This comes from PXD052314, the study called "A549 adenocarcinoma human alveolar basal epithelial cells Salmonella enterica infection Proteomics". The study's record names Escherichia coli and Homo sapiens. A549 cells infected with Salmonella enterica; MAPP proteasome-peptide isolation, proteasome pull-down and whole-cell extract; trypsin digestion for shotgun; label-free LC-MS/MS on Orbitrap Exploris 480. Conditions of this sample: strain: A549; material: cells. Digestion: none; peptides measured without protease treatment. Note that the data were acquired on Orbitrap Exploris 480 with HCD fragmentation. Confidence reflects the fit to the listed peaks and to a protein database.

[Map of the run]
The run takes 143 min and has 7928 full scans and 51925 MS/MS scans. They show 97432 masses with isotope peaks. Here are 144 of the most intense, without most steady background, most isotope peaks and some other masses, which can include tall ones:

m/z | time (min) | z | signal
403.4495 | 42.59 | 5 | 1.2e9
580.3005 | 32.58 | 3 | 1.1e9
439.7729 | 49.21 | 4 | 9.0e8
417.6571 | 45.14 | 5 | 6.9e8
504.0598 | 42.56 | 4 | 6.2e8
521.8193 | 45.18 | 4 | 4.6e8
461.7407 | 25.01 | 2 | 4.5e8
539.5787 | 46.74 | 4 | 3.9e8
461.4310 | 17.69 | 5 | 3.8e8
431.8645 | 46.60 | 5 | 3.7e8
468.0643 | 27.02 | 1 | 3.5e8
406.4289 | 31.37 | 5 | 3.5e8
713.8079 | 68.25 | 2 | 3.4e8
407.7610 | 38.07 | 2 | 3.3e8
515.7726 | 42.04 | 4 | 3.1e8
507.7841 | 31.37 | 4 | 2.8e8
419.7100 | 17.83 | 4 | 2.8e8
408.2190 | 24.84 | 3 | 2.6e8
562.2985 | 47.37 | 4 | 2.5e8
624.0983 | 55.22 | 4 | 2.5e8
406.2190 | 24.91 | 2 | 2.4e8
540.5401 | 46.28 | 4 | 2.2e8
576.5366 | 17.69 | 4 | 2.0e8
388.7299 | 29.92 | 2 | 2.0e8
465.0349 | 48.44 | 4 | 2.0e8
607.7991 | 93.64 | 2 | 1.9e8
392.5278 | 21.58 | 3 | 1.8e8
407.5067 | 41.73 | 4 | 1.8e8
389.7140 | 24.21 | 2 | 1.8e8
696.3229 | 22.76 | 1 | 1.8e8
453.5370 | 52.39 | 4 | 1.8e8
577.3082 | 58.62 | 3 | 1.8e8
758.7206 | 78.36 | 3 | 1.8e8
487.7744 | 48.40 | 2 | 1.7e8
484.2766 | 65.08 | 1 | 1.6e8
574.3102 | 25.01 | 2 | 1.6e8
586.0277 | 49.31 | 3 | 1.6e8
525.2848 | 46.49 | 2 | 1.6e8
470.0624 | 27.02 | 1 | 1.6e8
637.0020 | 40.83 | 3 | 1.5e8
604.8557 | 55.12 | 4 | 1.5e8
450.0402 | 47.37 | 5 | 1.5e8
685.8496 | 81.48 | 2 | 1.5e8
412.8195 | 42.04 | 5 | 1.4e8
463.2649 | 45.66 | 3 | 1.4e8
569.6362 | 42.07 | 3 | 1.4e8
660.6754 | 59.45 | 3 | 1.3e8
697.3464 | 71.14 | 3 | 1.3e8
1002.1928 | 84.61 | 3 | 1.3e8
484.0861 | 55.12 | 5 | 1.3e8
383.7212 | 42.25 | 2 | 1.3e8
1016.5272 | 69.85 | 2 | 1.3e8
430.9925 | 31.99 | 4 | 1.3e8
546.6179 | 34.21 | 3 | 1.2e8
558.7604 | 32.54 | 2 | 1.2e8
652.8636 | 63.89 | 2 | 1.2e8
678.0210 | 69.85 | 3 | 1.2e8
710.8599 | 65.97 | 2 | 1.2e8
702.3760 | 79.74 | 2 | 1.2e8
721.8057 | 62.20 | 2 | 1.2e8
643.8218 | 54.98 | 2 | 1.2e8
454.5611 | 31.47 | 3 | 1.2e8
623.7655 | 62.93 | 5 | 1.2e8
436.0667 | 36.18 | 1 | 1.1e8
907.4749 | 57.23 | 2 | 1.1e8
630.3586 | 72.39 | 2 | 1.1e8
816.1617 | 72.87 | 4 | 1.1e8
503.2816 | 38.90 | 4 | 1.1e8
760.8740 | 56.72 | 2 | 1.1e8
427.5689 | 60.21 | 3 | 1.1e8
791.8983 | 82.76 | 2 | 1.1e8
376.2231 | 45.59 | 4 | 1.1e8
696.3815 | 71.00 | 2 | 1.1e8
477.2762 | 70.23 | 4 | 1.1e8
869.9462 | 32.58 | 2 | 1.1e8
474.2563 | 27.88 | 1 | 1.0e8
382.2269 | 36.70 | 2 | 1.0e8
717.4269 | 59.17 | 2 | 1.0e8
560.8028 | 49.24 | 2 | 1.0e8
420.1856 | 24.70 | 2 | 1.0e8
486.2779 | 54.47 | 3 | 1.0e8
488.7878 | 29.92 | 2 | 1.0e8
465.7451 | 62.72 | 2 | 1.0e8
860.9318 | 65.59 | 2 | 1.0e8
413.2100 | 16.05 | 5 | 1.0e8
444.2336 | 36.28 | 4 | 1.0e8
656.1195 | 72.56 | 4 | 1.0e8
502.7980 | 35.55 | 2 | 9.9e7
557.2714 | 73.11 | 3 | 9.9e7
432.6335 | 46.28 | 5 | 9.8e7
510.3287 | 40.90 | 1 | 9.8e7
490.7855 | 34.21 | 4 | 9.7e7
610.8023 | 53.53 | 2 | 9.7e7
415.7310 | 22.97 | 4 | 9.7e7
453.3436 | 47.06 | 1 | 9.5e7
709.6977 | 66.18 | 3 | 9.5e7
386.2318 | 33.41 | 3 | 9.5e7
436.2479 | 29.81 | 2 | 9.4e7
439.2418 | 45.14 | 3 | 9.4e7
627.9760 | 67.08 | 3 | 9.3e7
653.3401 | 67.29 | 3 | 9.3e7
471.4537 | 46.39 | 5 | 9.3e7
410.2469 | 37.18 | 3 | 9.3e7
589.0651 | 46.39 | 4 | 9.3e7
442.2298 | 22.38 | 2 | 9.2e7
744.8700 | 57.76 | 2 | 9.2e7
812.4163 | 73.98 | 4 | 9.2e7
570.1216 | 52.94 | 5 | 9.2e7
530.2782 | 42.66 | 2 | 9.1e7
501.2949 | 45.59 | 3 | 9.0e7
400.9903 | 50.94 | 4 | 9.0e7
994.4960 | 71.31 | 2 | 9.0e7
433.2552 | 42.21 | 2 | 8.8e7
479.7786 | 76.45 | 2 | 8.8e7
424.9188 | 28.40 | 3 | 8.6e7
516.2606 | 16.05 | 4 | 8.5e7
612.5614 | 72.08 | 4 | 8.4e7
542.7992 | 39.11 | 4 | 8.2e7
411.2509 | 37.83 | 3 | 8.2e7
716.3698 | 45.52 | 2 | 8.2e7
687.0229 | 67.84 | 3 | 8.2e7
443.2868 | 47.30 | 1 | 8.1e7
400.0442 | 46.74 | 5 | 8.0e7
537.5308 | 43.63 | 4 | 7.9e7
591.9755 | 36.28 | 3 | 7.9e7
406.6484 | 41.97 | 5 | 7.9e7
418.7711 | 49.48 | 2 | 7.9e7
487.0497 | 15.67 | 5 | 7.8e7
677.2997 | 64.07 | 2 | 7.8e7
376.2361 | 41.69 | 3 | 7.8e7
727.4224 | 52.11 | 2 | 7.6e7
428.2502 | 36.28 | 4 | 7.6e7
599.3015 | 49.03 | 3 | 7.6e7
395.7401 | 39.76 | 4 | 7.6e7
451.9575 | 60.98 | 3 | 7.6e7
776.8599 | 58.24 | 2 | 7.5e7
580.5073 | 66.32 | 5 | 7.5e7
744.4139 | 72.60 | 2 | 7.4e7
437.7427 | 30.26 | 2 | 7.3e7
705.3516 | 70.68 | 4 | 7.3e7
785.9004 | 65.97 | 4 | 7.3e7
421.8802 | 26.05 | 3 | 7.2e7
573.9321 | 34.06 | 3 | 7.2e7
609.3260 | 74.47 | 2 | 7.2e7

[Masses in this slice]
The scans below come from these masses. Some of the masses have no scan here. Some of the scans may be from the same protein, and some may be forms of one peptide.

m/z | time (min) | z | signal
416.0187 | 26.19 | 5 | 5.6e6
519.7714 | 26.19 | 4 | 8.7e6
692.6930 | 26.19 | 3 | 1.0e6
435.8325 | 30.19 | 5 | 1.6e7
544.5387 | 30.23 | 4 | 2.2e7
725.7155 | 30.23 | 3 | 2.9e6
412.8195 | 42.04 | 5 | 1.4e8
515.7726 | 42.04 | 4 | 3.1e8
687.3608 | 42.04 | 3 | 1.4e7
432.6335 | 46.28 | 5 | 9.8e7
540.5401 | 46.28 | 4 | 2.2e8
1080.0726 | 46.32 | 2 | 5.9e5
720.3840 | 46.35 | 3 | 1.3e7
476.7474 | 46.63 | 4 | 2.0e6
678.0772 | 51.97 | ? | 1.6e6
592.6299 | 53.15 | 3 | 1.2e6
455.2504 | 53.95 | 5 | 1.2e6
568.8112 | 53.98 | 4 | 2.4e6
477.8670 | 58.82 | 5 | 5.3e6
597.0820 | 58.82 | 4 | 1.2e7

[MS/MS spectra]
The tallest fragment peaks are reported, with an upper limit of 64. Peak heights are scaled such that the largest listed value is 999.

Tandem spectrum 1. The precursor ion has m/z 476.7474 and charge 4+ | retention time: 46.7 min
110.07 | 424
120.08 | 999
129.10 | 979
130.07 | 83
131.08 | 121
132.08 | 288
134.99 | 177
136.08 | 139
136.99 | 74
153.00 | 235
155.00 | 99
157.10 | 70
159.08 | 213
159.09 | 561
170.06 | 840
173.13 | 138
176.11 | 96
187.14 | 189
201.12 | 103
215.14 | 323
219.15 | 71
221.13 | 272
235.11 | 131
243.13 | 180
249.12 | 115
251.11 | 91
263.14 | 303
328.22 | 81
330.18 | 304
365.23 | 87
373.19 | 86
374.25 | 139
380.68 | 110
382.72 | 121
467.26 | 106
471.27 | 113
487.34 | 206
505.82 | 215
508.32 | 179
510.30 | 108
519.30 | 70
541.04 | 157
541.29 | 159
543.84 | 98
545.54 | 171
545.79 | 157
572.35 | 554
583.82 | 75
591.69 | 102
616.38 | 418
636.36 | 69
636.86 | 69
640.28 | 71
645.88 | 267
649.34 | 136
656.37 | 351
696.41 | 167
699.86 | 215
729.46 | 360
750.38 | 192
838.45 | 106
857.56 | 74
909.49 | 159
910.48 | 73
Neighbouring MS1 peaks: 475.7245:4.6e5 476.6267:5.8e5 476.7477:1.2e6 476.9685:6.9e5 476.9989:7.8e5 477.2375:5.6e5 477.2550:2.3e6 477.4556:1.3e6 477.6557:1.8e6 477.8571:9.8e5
Peptide call: TGVFTTMEKAGAHLQGGAK 90%
Source protein: Glyceraldehyde-3-phosphate dehydrogenase (GAPDH, P04406)
Fragment matches: 838.45 [y9], 909.49 [y10], 519.30 [y11²⁺], 583.82 [y12²⁺], 649.34 [y13²⁺], 699.86 [y14²⁺], 750.38 [y15²⁺], 159.08 [b2], 129.10 [y1-H2O], 201.12 [y2-NH3], 131.08 [a2], 110.07 [imm. H], 120.08 [imm. F]

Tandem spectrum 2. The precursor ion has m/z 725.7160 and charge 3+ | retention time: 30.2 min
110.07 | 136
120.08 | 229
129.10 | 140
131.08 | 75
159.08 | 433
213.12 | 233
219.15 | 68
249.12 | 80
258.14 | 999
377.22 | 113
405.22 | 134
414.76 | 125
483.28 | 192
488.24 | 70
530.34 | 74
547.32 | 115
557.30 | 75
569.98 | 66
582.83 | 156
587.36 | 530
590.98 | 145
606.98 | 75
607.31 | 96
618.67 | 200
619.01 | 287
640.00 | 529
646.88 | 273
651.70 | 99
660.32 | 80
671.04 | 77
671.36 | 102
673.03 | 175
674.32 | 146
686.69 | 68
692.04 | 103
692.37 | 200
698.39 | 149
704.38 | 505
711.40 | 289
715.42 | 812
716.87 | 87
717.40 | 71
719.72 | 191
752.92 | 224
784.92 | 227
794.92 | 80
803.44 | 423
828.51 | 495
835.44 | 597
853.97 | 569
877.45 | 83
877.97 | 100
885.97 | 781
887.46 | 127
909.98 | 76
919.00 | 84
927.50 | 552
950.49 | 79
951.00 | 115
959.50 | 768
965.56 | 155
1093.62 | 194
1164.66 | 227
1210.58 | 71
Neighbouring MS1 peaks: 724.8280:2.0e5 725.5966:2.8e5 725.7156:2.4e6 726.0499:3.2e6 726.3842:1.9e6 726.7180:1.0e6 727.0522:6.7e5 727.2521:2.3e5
Against scan 1, this peptide measures about 271.17 Da heavier. Recurring here: scan 1's b2. Moved by the same mass, divided by the ion's charge: that scan's y13²⁺ to 784.92 (y15²⁺ here), y14²⁺ to 835.44 (y16²⁺ here), y15²⁺ to 885.97 (y17²⁺ here).
Peptide call: TGVFTTM(ox)EKAGAHLQGGAKRV 99%
Source protein: Glyceraldehyde-3-phosphate dehydrogenase (GAPDH, P04406)
Fragment matches: 530.34 [y5], 587.36 [y6], 715.42 [y7], 828.51 [y8], 414.76 [y8²⁺], 965.56 [y9], 483.28 [y9²⁺], 1093.62 [y11], 547.32 [y11²⁺], 1164.66 [y12], 582.83 [y12²⁺], 646.88 [y13²⁺], 711.40 [y14²⁺], 784.92 [y15²⁺], 835.44 [y16²⁺], 885.97 [y17²⁺], 959.50 [y18²⁺], 640.00 [y18³⁺], 673.03 [y19³⁺], 692.04 [y20³⁺], 159.08 [b2], 258.14 [b3], 405.22 [b4], 607.31 [b6], 1210.58 [b12], 674.32 [b13²⁺], 752.92 [y15-CH4SO²⁺], 803.44 [y16-CH4SO²⁺], 853.97 [y17-CH4SO²⁺], 877.45 [y17-NH3²⁺], 927.50 [y18-CH4SO²⁺], 950.49 [y18-H2O²⁺], 131.08 [a2], 377.22 [a4], 704.38 [precursor-CH4SO³⁺], 719.72 [precursor-H2O³⁺], 249.12 [internal FT], 110.07 [imm. H], 120.08 [imm. F], 692.37 [y20³⁺ 13C], 951.00 [y18-H2O²⁺ 13C]

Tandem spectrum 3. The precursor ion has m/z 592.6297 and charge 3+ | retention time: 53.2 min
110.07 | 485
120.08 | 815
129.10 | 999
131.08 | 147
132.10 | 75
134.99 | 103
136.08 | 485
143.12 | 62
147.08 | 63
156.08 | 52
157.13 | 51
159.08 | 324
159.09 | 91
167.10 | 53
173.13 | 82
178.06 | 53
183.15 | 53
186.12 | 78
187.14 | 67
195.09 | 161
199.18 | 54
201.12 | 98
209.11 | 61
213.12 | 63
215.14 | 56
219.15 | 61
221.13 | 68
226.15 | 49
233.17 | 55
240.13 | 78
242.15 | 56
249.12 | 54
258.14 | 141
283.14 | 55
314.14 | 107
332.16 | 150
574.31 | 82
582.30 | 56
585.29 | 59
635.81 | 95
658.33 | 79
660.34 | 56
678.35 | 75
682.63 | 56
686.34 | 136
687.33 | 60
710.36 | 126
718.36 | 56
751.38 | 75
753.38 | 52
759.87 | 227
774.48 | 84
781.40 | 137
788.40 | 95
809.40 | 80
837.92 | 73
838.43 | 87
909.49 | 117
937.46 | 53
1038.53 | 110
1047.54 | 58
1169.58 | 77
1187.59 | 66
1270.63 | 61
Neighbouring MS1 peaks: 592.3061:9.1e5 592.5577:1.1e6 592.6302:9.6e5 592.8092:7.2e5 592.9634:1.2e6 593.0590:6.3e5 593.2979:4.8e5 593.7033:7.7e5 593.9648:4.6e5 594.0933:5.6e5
Relative to scan 1, this peptide measures about 128.09 Da lighter. Recurring here: scan 1's b2. Moved by the same mass, divided by the ion's charge: that scan's y9 to 710.36 (y8 here), y10 to 781.40 (y9 here), y13²⁺ to 585.29 (y12²⁺ here), y14²⁺ to 635.81 (y13²⁺ here), y15²⁺ to 686.34 (y14²⁺ here).
Peptide call: TGVFTTMEKAGAHLQGGA 99%
Source protein: Glyceraldehyde-3-phosphate dehydrogenase (GAPDH, P04406)
Fragment matches: 147.08 [y2], 332.16 [y4], 582.30 [y6], 710.36 [y8], 781.40 [y9], 909.49 [y10], 1038.53 [y11], 1169.58 [y12], 585.29 [y12²⁺], 1270.63 [y13], 635.81 [y13²⁺], 686.34 [y14²⁺], 759.87 [y15²⁺], 809.40 [y16²⁺], 837.92 [y17²⁺], 159.08 [b2], 258.14 [b3], 283.14 [y6-NH3²⁺], 240.13 [b3-H2O], 131.08 [a2], 209.11 [internal AH], 221.13 [internal FT-CO], 242.15 [internal LQ], 249.12 [internal FT], 110.07 [imm. H], 120.08 [imm. F], 838.43 [y17²⁺ 13C]

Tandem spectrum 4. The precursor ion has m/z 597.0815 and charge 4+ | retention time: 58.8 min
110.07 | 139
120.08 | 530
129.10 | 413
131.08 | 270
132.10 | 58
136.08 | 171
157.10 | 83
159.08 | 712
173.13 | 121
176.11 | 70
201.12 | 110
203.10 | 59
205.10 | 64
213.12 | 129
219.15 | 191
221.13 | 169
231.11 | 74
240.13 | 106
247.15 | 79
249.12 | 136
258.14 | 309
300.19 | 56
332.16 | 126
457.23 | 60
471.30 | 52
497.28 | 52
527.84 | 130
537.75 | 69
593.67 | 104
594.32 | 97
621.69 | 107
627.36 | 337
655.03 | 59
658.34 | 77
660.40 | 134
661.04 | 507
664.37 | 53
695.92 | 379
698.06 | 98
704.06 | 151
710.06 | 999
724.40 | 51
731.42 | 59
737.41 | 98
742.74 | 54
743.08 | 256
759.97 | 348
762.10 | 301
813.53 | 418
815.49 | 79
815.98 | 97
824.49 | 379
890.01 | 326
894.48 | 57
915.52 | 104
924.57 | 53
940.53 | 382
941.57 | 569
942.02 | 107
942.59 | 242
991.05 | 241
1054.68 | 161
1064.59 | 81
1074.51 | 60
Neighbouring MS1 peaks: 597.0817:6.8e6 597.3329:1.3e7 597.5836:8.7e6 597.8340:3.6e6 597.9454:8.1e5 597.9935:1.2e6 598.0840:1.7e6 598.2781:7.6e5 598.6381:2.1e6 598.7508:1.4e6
Compared with scan 1, this peptide measures about 481.34 Da heavier. Recurring here: that scan's b2. Moved by the same mass, divided by the ion's charge: that scan's y11²⁺ to 759.97 (y15²⁺ here), y12²⁺ to 824.49 (y16²⁺ here), y13²⁺ to 890.01 (y17²⁺ here), y14²⁺ to 940.53 (y18²⁺ here), y15²⁺ to 991.05 (y19²⁺ here).
Peptide call: TGVFTTMEKAGAHLQGGAKRVII 99%
Source protein: Glyceraldehyde-3-phosphate dehydrogenase (GAPDH, P04406)
Fragment matches: 132.10 [y1], 813.53 [y8], 471.30 [y9²⁺], 1054.68 [y10], 527.84 [y10²⁺], 660.40 [y13²⁺], 695.92 [y14²⁺], 759.97 [y15²⁺], 824.49 [y16²⁺], 890.01 [y17²⁺], 593.67 [y17³⁺], 940.53 [y18²⁺], 627.36 [y18³⁺], 991.05 [y19²⁺], 661.04 [y19³⁺], 1064.59 [y20²⁺], 710.06 [y20³⁺], 743.08 [y21³⁺], 762.10 [y22³⁺], 159.08 [b2], 258.14 [b3], 924.57 [y9-NH3], 815.98 [y16-NH3²⁺], 240.13 [b3-H2O], 131.08 [a2], 129.10 [internal GV-CO], 157.10 [internal GV], 203.10 [internal TT], 219.15 [internal VF-CO], 221.13 [internal FT-CO], 231.11 [internal FT-H2O], 247.15 [internal VF], 249.12 [internal FT], 110.07 [imm. H], 120.08 [imm. F]

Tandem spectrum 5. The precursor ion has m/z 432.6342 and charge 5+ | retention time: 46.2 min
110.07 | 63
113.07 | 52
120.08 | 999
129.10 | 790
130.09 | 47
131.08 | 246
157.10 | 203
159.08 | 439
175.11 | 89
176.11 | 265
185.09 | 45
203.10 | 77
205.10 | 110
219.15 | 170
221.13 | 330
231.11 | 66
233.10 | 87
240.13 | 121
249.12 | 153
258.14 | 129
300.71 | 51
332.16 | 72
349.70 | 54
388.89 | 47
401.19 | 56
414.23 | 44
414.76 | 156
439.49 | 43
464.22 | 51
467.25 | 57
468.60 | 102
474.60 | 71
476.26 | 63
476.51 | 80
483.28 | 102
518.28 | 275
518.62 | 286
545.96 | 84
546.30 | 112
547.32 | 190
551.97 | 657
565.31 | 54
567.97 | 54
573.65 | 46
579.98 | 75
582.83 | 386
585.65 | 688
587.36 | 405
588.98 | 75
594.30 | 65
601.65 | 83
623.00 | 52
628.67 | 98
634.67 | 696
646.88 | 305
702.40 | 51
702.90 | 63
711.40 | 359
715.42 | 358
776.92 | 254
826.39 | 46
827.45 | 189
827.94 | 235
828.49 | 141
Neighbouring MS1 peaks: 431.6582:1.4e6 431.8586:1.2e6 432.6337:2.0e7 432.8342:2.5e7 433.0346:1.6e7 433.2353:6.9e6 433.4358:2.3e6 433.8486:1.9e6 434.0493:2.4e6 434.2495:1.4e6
Compared with scan 2, the neutral mass is about 15.99 Da lighter. Shared peaks include that scan's y6, y7, y8²⁺, y9²⁺, y11²⁺, y12²⁺, y13²⁺ and y14²⁺. Shifted by that mass, divided by the ion's charge: scan 2's y15²⁺ to 776.92, y16²⁺ to 827.45, y18³⁺ to 634.67.
Peptide call: TGVFTTMEKAGAHLQGGAKRV 99%
Source protein: Glyceraldehyde-3-phosphate dehydrogenase (GAPDH, P04406)
Fragment matches: 587.36 [y6], 715.42 [y7], 414.76 [y8²⁺], 483.28 [y9²⁺], 547.32 [y11²⁺], 582.83 [y12²⁺], 388.89 [y12³⁺], 646.88 [y13²⁺], 711.40 [y14²⁺], 474.60 [y14³⁺], 776.92 [y15²⁺], 518.28 [y15³⁺], 827.45 [y16²⁺], 551.97 [y16³⁺], 585.65 [y17³⁺], 634.67 [y18³⁺], 159.08 [b2], 258.14 [b3], 349.70 [y7-NH3²⁺], 702.40 [y14-H2O²⁺], 702.90 [y14-NH3²⁺], 240.13 [b3-H2O], 131.08 [a2], 129.10 [internal GV-CO], 157.10 [internal GV], 175.11 [internal TT-CO], 185.09 [internal TT-H2O], 203.10 [internal TT], 205.10 [internal TM-CO], 221.13 [internal FT-CO], 231.11 [internal FT-H2O], 233.10 [internal TM], 249.12 [internal FT], 110.07 [imm. H], 120.08 [imm. F], 518.62 [y15³⁺ 13C], 827.94 [y16²⁺ 13C]

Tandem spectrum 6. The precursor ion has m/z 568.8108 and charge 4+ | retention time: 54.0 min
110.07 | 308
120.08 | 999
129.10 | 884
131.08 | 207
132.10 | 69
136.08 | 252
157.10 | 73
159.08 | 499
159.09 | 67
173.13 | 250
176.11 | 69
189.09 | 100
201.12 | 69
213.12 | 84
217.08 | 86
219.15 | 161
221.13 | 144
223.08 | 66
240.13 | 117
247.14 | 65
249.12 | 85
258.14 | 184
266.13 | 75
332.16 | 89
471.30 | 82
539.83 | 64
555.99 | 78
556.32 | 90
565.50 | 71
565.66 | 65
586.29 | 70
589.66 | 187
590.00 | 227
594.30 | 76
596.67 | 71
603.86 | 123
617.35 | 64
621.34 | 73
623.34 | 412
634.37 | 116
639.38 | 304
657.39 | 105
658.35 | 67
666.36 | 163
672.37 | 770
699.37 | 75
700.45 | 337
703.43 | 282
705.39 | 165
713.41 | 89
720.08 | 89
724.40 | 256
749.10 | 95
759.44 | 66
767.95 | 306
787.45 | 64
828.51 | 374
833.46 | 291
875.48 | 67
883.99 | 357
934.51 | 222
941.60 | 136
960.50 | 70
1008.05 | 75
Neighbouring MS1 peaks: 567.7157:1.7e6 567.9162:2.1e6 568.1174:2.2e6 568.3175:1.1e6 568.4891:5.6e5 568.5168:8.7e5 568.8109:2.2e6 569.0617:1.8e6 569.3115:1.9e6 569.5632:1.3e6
Relative to scan 5, this peptide measures about 113.08 Da heavier. The peaks in common include that scan's b2 and b3. Shifted by that mass, divided by the ion's charge: that scan's y6 to 700.45 (y7 here), y7 to 828.51 (y8 here), y8²⁺ to 471.30 (y9²⁺ here), y9²⁺ to 539.83 (y10²⁺ here), y11²⁺ to 603.86 (y12²⁺ here).
Peptide call: TGVFTTMEKAGAHLQGGAKRVI 99%
Source protein: Glyceraldehyde-3-phosphate dehydrogenase (GAPDH, P04406)
Fragment matches: 132.10 [y1], 700.45 [y7], 828.51 [y8], 941.60 [y9], 471.30 [y9²⁺], 539.83 [y10²⁺], 603.86 [y12²⁺], 639.38 [y13²⁺], 703.43 [y14²⁺], 767.95 [y15²⁺], 833.46 [y16²⁺], 883.99 [y17²⁺], 589.66 [y17³⁺], 934.51 [y18²⁺], 623.34 [y18³⁺], 1008.05 [y19²⁺], 672.37 [y19³⁺], 705.39 [y20³⁺], 724.40 [y21³⁺], 159.08 [b2], 258.14 [b3], 759.44 [y15-NH3²⁺], 875.48 [y17-NH3²⁺], 240.13 [b3-H2O], 131.08 [a2], 129.10 [internal GV-CO], 157.10 [internal GV], 219.15 [internal VF-CO], 221.13 [internal FT-CO], 247.14 [internal VF], 249.12 [internal FT], 266.13 [internal GAH], 110.07 [imm. H], 120.08 [imm. F], 590.00 [y17³⁺ 13C]

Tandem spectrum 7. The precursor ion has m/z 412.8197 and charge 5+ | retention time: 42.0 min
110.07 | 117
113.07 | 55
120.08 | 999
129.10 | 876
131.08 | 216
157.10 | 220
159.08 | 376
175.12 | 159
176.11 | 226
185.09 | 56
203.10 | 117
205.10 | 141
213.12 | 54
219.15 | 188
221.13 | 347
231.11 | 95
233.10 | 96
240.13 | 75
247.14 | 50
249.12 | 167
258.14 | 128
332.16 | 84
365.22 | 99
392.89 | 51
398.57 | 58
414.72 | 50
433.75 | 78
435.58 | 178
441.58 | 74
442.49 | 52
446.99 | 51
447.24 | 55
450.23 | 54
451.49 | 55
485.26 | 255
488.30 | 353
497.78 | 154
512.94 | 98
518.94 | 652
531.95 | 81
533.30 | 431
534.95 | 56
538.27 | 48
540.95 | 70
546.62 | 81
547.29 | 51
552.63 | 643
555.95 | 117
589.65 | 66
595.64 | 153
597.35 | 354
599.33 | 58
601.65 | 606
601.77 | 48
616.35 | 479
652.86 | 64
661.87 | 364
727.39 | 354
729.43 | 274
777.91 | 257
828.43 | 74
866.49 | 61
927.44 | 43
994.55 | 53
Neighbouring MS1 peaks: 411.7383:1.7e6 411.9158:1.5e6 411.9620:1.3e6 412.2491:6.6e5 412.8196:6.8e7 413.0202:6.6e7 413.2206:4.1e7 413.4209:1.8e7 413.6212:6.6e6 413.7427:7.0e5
Against scan 5, the neutral mass is about 99.07 Da lighter. Shared peaks include that scan's b2 and b3. Shifted by that mass, divided by the ion's charge: scan 5's y6 to 488.30 (y5 here), y7 to 616.35 (y6 here), y8²⁺ to 365.22 (y7²⁺ here), y9²⁺ to 433.75 (y8²⁺ here), y11²⁺ to 497.78 (y10²⁺ here).
Peptide call: TGVFTTMEKAGAHLQGGAKR 99%
Source protein: Glyceraldehyde-3-phosphate dehydrogenase (GAPDH, P04406)
Fragment matches: 175.12 [y1], 488.30 [y5], 616.35 [y6], 729.43 [y7], 365.22 [y7²⁺], 866.49 [y8], 433.75 [y8²⁺], 994.55 [y10], 497.78 [y10²⁺], 533.30 [y11²⁺], 597.35 [y12²⁺], 398.57 [y12³⁺], 661.87 [y13²⁺], 441.58 [y13³⁺], 727.39 [y14²⁺], 485.26 [y14³⁺], 777.91 [y15²⁺], 518.94 [y15³⁺], 828.43 [y16²⁺], 552.63 [y16³⁺], 601.65 [y17³⁺], 159.08 [b2], 258.14 [b3], 599.33 [y6-NH3], 652.86 [y13-H2O²⁺], 240.13 [b3-H2O], 131.08 [a2], 129.10 [internal GV-CO], 157.10 [internal GV], 185.09 [internal TT-H2O], 203.10 [internal TT], 205.10 [internal TM-CO], 219.15 [internal VF-CO], 221.13 [internal FT-CO], 231.11 [internal FT-H2O], 233.10 [internal TM], 247.14 [internal VF], 249.12 [internal FT], 110.07 [imm. H], 120.08 [imm. F]

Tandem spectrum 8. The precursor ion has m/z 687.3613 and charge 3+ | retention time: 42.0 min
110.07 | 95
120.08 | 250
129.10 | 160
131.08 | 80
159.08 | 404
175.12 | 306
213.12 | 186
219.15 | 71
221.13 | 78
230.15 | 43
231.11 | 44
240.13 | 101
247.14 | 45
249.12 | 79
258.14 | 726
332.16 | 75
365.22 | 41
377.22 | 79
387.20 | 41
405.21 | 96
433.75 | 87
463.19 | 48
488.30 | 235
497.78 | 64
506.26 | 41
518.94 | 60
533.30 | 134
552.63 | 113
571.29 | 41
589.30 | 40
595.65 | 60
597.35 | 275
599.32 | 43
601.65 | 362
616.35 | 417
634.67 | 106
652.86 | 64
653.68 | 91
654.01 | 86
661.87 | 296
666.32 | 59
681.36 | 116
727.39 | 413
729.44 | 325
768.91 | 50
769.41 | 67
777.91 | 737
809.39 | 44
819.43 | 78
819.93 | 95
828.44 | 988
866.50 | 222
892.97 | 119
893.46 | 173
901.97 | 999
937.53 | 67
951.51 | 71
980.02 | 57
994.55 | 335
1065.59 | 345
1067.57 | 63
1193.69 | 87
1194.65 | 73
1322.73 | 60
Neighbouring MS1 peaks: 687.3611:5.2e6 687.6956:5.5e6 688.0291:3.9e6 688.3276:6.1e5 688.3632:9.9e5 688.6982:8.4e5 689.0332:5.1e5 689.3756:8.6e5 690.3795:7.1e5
The same neutral mass as scan 7, at another charge and at about the same time. Shared peaks include scan 7's y10²⁺, y11²⁺, y12²⁺, y13²⁺, y14²⁺, y15²⁺, y16²⁺ and y17³⁺.
Peptide call: TGVFTTMEKAGAHLQGGAKR 99%
Source protein: Glyceraldehyde-3-phosphate dehydrogenase (GAPDH, P04406)
Fragment matches: 175.12 [y1], 616.35 [y6], 729.44 [y7], 365.22 [y7²⁺], 866.50 [y8], 433.75 [y8²⁺], 937.53 [y9], 994.55 [y10], 497.78 [y10²⁺], 1065.59 [y11], 533.30 [y11²⁺], 1193.69 [y12], 597.35 [y12²⁺], 1322.73 [y13], 661.87 [y13²⁺], 727.39 [y14²⁺], 777.91 [y15²⁺], 828.44 [y16²⁺], 901.97 [y17²⁺], 601.65 [y17³⁺], 951.51 [y18²⁺], 634.67 [y18³⁺], 980.02 [y19²⁺], 653.68 [y19³⁺], 159.08 [b2], 258.14 [b3], 405.21 [b4], 506.26 [b5], 666.32 [b13²⁺], 599.32 [y6-NH3], 652.86 [y13-H2O²⁺], 768.91 [y15-H2O²⁺], 769.41 [y15-NH3²⁺], 819.43 [y16-H2O²⁺], 819.93 [y16-NH3²⁺], 892.97 [y17-H2O²⁺], 893.46 [y17-NH3²⁺], 240.13 [b3-H2O], 387.20 [b4-H2O], 589.30 [b6-H2O], 131.08 [a2], 230.15 [a3], 377.22 [a4], 681.36 [precursor-H2O³⁺], 219.15 [internal VF-CO], 221.13 [internal FT-CO], 231.11 [internal FT-H2O], 247.14 [internal VF], 249.12 [internal FT], 463.19 [internal TTME], 110.07 [imm. H], 120.08 [imm. F]

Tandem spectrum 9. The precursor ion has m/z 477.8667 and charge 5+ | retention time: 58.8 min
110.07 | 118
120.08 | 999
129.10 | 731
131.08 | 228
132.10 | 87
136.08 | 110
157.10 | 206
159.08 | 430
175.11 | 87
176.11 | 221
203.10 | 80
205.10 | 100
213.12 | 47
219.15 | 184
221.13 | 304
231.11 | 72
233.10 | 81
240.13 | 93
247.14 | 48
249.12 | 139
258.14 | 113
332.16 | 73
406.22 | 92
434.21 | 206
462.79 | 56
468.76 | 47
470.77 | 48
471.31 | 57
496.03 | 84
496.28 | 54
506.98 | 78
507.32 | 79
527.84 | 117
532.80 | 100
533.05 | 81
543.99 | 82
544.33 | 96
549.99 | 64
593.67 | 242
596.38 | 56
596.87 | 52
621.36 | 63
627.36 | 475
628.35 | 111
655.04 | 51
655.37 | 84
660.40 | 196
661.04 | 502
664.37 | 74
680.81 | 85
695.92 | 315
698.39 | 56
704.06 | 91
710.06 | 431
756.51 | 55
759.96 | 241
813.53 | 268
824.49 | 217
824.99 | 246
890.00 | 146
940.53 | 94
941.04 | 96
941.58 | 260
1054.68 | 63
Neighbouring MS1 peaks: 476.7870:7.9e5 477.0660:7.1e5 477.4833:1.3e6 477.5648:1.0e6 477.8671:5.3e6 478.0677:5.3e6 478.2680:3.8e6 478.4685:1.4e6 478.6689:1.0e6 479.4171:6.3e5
The same neutral mass as scan 4, in a different charge state and at about the same time. Recurring here: that scan's y15²⁺, y16²⁺, y17²⁺, y17³⁺, y18²⁺, y18³⁺, y19³⁺ and y20³⁺.
Peptide call: TGVFTTMEKAGAHLQGGAKRVII 99%
Source protein: Glyceraldehyde-3-phosphate dehydrogenase (GAPDH, P04406)
Fragment matches: 132.10 [y1], 756.51 [y7], 813.53 [y8], 941.58 [y9], 1054.68 [y10], 527.84 [y10²⁺], 596.38 [y11²⁺], 660.40 [y13²⁺], 695.92 [y14²⁺], 759.96 [y15²⁺], 506.98 [y15³⁺], 824.49 [y16²⁺], 890.00 [y17²⁺], 593.67 [y17³⁺], 940.53 [y18²⁺], 627.36 [y18³⁺], 661.04 [y19³⁺], 710.06 [y20³⁺], 159.08 [b2], 258.14 [b3], 462.79 [y9-NH3²⁺], 240.13 [b3-H2O], 131.08 [a2], 129.10 [internal GV-CO], 157.10 [internal GV], 175.11 [internal TT-CO], 203.10 [internal TT], 205.10 [internal TM-CO], 219.15 [internal VF-CO], 221.13 [internal FT-CO], 231.11 [internal FT-H2O], 233.10 [internal TM], 247.14 [internal VF], 249.12 [internal FT], 110.07 [imm. H], 120.08 [imm. F], 507.32 [y15³⁺ 13C], 824.99 [y16²⁺ 13C]

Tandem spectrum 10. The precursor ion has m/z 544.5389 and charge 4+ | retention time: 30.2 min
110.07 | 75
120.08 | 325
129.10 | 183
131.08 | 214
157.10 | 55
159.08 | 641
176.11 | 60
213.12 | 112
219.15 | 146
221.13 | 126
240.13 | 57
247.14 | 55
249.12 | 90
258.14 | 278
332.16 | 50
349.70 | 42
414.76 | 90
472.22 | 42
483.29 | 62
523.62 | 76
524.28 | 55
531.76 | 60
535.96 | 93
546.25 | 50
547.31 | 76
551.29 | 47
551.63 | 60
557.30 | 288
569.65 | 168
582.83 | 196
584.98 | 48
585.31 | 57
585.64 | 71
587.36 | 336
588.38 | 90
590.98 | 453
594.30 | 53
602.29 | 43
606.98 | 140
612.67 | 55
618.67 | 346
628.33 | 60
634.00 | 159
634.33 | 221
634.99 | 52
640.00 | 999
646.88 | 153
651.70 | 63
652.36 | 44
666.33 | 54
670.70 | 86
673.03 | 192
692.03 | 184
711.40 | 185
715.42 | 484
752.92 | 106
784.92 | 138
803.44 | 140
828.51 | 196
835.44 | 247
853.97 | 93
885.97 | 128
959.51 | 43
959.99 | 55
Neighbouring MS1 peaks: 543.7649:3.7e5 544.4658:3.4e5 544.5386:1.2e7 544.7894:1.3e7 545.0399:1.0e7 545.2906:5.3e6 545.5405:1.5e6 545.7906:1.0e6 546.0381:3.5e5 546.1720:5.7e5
The same neutral mass as scan 2, in a different charge state and at about the same time. Recurring here: scan 2's y14²⁺, y15²⁺, y16²⁺, y17²⁺, y18²⁺, y18³⁺, y19³⁺ and y20³⁺.
Peptide call: TGVFTTM(ox)EKAGAHLQGGAKRV 99%
Source protein: Glyceraldehyde-3-phosphate dehydrogenase (GAPDH, P04406)
Fragment matches: 587.36 [y6], 715.42 [y7], 828.51 [y8], 414.76 [y8²⁺], 483.29 [y9²⁺], 547.31 [y11²⁺], 582.83 [y12²⁺], 646.88 [y13²⁺], 711.40 [y14²⁺], 784.92 [y15²⁺], 523.62 [y15³⁺], 835.44 [y16²⁺], 557.30 [y16³⁺], 885.97 [y17²⁺], 590.98 [y17³⁺], 959.51 [y18²⁺], 640.00 [y18³⁺], 673.03 [y19³⁺], 692.03 [y20³⁺], 159.08 [b2], 258.14 [b3], 349.70 [y7-NH3²⁺], 752.92 [y15-CH4SO²⁺], 803.44 [y16-CH4SO²⁺], 853.97 [y17-CH4SO²⁺], 240.13 [b3-H2O], 131.08 [a2], 129.10 [internal GV-CO], 157.10 [internal GV], 219.15 [internal VF-CO], 221.13 [internal FT-CO], 247.14 [internal VF], 249.12 [internal FT], 110.07 [imm. H], 120.08 [imm. F]

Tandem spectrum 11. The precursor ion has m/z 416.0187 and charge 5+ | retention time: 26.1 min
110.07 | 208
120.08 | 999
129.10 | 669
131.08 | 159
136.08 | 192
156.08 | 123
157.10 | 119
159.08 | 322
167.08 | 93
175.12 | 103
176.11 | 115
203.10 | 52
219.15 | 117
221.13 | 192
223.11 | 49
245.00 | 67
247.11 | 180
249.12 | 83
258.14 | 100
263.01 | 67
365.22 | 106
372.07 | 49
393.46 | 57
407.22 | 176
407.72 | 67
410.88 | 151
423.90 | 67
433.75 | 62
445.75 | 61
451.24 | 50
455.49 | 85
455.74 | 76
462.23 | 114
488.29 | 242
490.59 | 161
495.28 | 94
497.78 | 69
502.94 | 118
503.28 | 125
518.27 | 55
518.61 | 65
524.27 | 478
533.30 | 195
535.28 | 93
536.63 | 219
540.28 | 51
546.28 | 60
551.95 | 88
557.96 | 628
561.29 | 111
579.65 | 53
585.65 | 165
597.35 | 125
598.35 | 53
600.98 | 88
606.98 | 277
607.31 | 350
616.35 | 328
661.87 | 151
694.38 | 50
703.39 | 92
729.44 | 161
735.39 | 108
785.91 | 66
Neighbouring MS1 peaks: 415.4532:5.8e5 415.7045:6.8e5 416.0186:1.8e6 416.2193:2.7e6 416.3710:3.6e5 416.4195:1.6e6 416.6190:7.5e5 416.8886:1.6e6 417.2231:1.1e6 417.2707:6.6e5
Relative to scan 7, the neutral mass is about 15.99 Da heavier. The peaks in common include that scan's y6, y7, y7²⁺, y8²⁺, y10²⁺, y11²⁺, y12²⁺ and y13²⁺. Shifted by that mass, divided by the ion's charge: scan 7's y14²⁺ to 735.39, y14³⁺ to 490.59, y15²⁺ to 785.91, y15³⁺ to 524.27, y16³⁺ to 557.96.
Peptide call: TGVFTTM(ox)EKAGAHLQGGAKR 99%
Source protein: Glyceraldehyde-3-phosphate dehydrogenase (GAPDH, P04406)
Fragment matches: 175.12 [y1], 488.29 [y5], 616.35 [y6], 729.44 [y7], 365.22 [y7²⁺], 433.75 [y8²⁺], 497.78 [y10²⁺], 533.30 [y11²⁺], 597.35 [y12²⁺], 661.87 [y13²⁺], 735.39 [y14²⁺], 490.59 [y14³⁺], 785.91 [y15²⁺], 524.27 [y15³⁺], 557.96 [y16³⁺], 606.98 [y17³⁺], 159.08 [b2], 258.14 [b3], 607.31 [b6], 703.39 [y14-CH4SO²⁺], 131.08 [a2], 129.10 [internal GV-CO], 157.10 [internal GV], 203.10 [internal TT], 221.13 [internal FT-CO], 249.12 [internal FT], 110.07 [imm. H], 120.08 [imm. F]

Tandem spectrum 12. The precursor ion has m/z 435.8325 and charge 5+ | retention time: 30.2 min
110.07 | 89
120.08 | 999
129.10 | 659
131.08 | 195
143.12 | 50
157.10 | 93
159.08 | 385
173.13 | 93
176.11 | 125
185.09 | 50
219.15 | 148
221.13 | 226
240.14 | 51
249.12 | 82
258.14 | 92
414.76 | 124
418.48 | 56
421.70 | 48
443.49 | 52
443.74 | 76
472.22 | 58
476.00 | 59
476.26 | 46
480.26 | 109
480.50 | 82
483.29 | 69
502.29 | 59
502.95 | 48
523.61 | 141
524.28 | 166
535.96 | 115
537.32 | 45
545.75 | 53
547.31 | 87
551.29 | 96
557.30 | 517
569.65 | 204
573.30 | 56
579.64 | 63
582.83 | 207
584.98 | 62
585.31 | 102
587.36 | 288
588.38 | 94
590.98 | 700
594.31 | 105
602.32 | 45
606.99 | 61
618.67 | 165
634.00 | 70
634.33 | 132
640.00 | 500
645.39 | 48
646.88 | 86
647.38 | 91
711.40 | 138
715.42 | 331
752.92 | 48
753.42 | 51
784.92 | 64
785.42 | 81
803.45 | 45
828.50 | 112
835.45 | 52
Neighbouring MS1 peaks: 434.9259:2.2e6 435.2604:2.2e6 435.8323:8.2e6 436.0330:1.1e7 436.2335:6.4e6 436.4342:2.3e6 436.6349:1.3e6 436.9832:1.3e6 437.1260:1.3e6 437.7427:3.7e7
Same neutral mass as scan 2, at another charge and at about the same time. Shared peaks include that scan's y9²⁺, y11²⁺, y12²⁺, y13²⁺, y14²⁺, y15²⁺, y16²⁺ and y18³⁺.
Peptide call: TGVFTTM(ox)EKAGAHLQGGAKRV 99%
Source protein: Glyceraldehyde-3-phosphate dehydrogenase (GAPDH, P04406)
Fragment matches: 587.36 [y6], 715.42 [y7], 828.50 [y8], 414.76 [y8²⁺], 483.29 [y9²⁺], 547.31 [y11²⁺], 582.83 [y12²⁺], 646.88 [y13²⁺], 711.40 [y14²⁺], 784.92 [y15²⁺], 523.61 [y15³⁺], 835.45 [y16²⁺], 557.30 [y16³⁺], 590.98 [y17³⁺], 640.00 [y18³⁺], 159.08 [b2], 258.14 [b3], 752.92 [y15-CH4SO²⁺], 240.14 [b3-H2O], 131.08 [a2], 129.10 [internal GV-CO], 157.10 [internal GV], 221.13 [internal FT-CO], 249.12 [internal FT], 110.07 [imm. H], 120.08 [imm. F], 647.38 [y13²⁺ 13C], 753.42 [y15-CH4SO²⁺ 13C], 785.42 [y15²⁺ 13C]

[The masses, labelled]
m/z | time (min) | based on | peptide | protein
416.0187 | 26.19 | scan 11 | TGVFTTM(ox)EKAGAHLQGGAKR | GAPDH
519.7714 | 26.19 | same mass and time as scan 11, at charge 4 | TGVFTTM(ox)EKAGAHLQGGAKR | GAPDH
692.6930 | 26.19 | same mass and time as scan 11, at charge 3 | TGVFTTM(ox)EKAGAHLQGGAKR | GAPDH
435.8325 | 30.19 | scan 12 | TGVFTTM(ox)EKAGAHLQGGAKRV | GAPDH
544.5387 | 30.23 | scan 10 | TGVFTTM(ox)EKAGAHLQGGAKRV | GAPDH
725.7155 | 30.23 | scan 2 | TGVFTTM(ox)EKAGAHLQGGAKRV | GAPDH
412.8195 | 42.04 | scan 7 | TGVFTTMEKAGAHLQGGAKR | GAPDH
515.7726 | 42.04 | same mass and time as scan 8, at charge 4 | TGVFTTMEKAGAHLQGGAKR | GAPDH
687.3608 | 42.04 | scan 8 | TGVFTTMEKAGAHLQGGAKR | GAPDH
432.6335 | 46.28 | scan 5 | TGVFTTMEKAGAHLQGGAKRV | GAPDH
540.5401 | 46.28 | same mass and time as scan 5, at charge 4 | TGVFTTMEKAGAHLQGGAKRV | GAPDH
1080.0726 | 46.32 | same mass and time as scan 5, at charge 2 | TGVFTTMEKAGAHLQGGAKRV | GAPDH
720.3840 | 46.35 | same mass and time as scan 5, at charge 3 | TGVFTTMEKAGAHLQGGAKRV | GAPDH
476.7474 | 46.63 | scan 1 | TGVFTTMEKAGAHLQGGAK | GAPDH
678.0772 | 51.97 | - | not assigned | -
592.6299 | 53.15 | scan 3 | TGVFTTMEKAGAHLQGGA | GAPDH
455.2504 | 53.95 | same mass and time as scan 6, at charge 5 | TGVFTTMEKAGAHLQGGAKRVI | GAPDH
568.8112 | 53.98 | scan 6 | TGVFTTMEKAGAHLQGGAKRVI | GAPDH
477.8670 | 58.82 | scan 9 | TGVFTTMEKAGAHLQGGAKRVII | GAPDH
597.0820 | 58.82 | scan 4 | TGVFTTMEKAGAHLQGGAKRVII | GAPDH

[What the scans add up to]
- Scans 1, 2, 3, 4, 5, 6, 7, 8, 9, 10, 11 and 12: 6 peptides of Glyceraldehyde-3-phosphate dehydrogenase (GAPDH, P04406). These scans cover residues 99-121 of its 335 residues.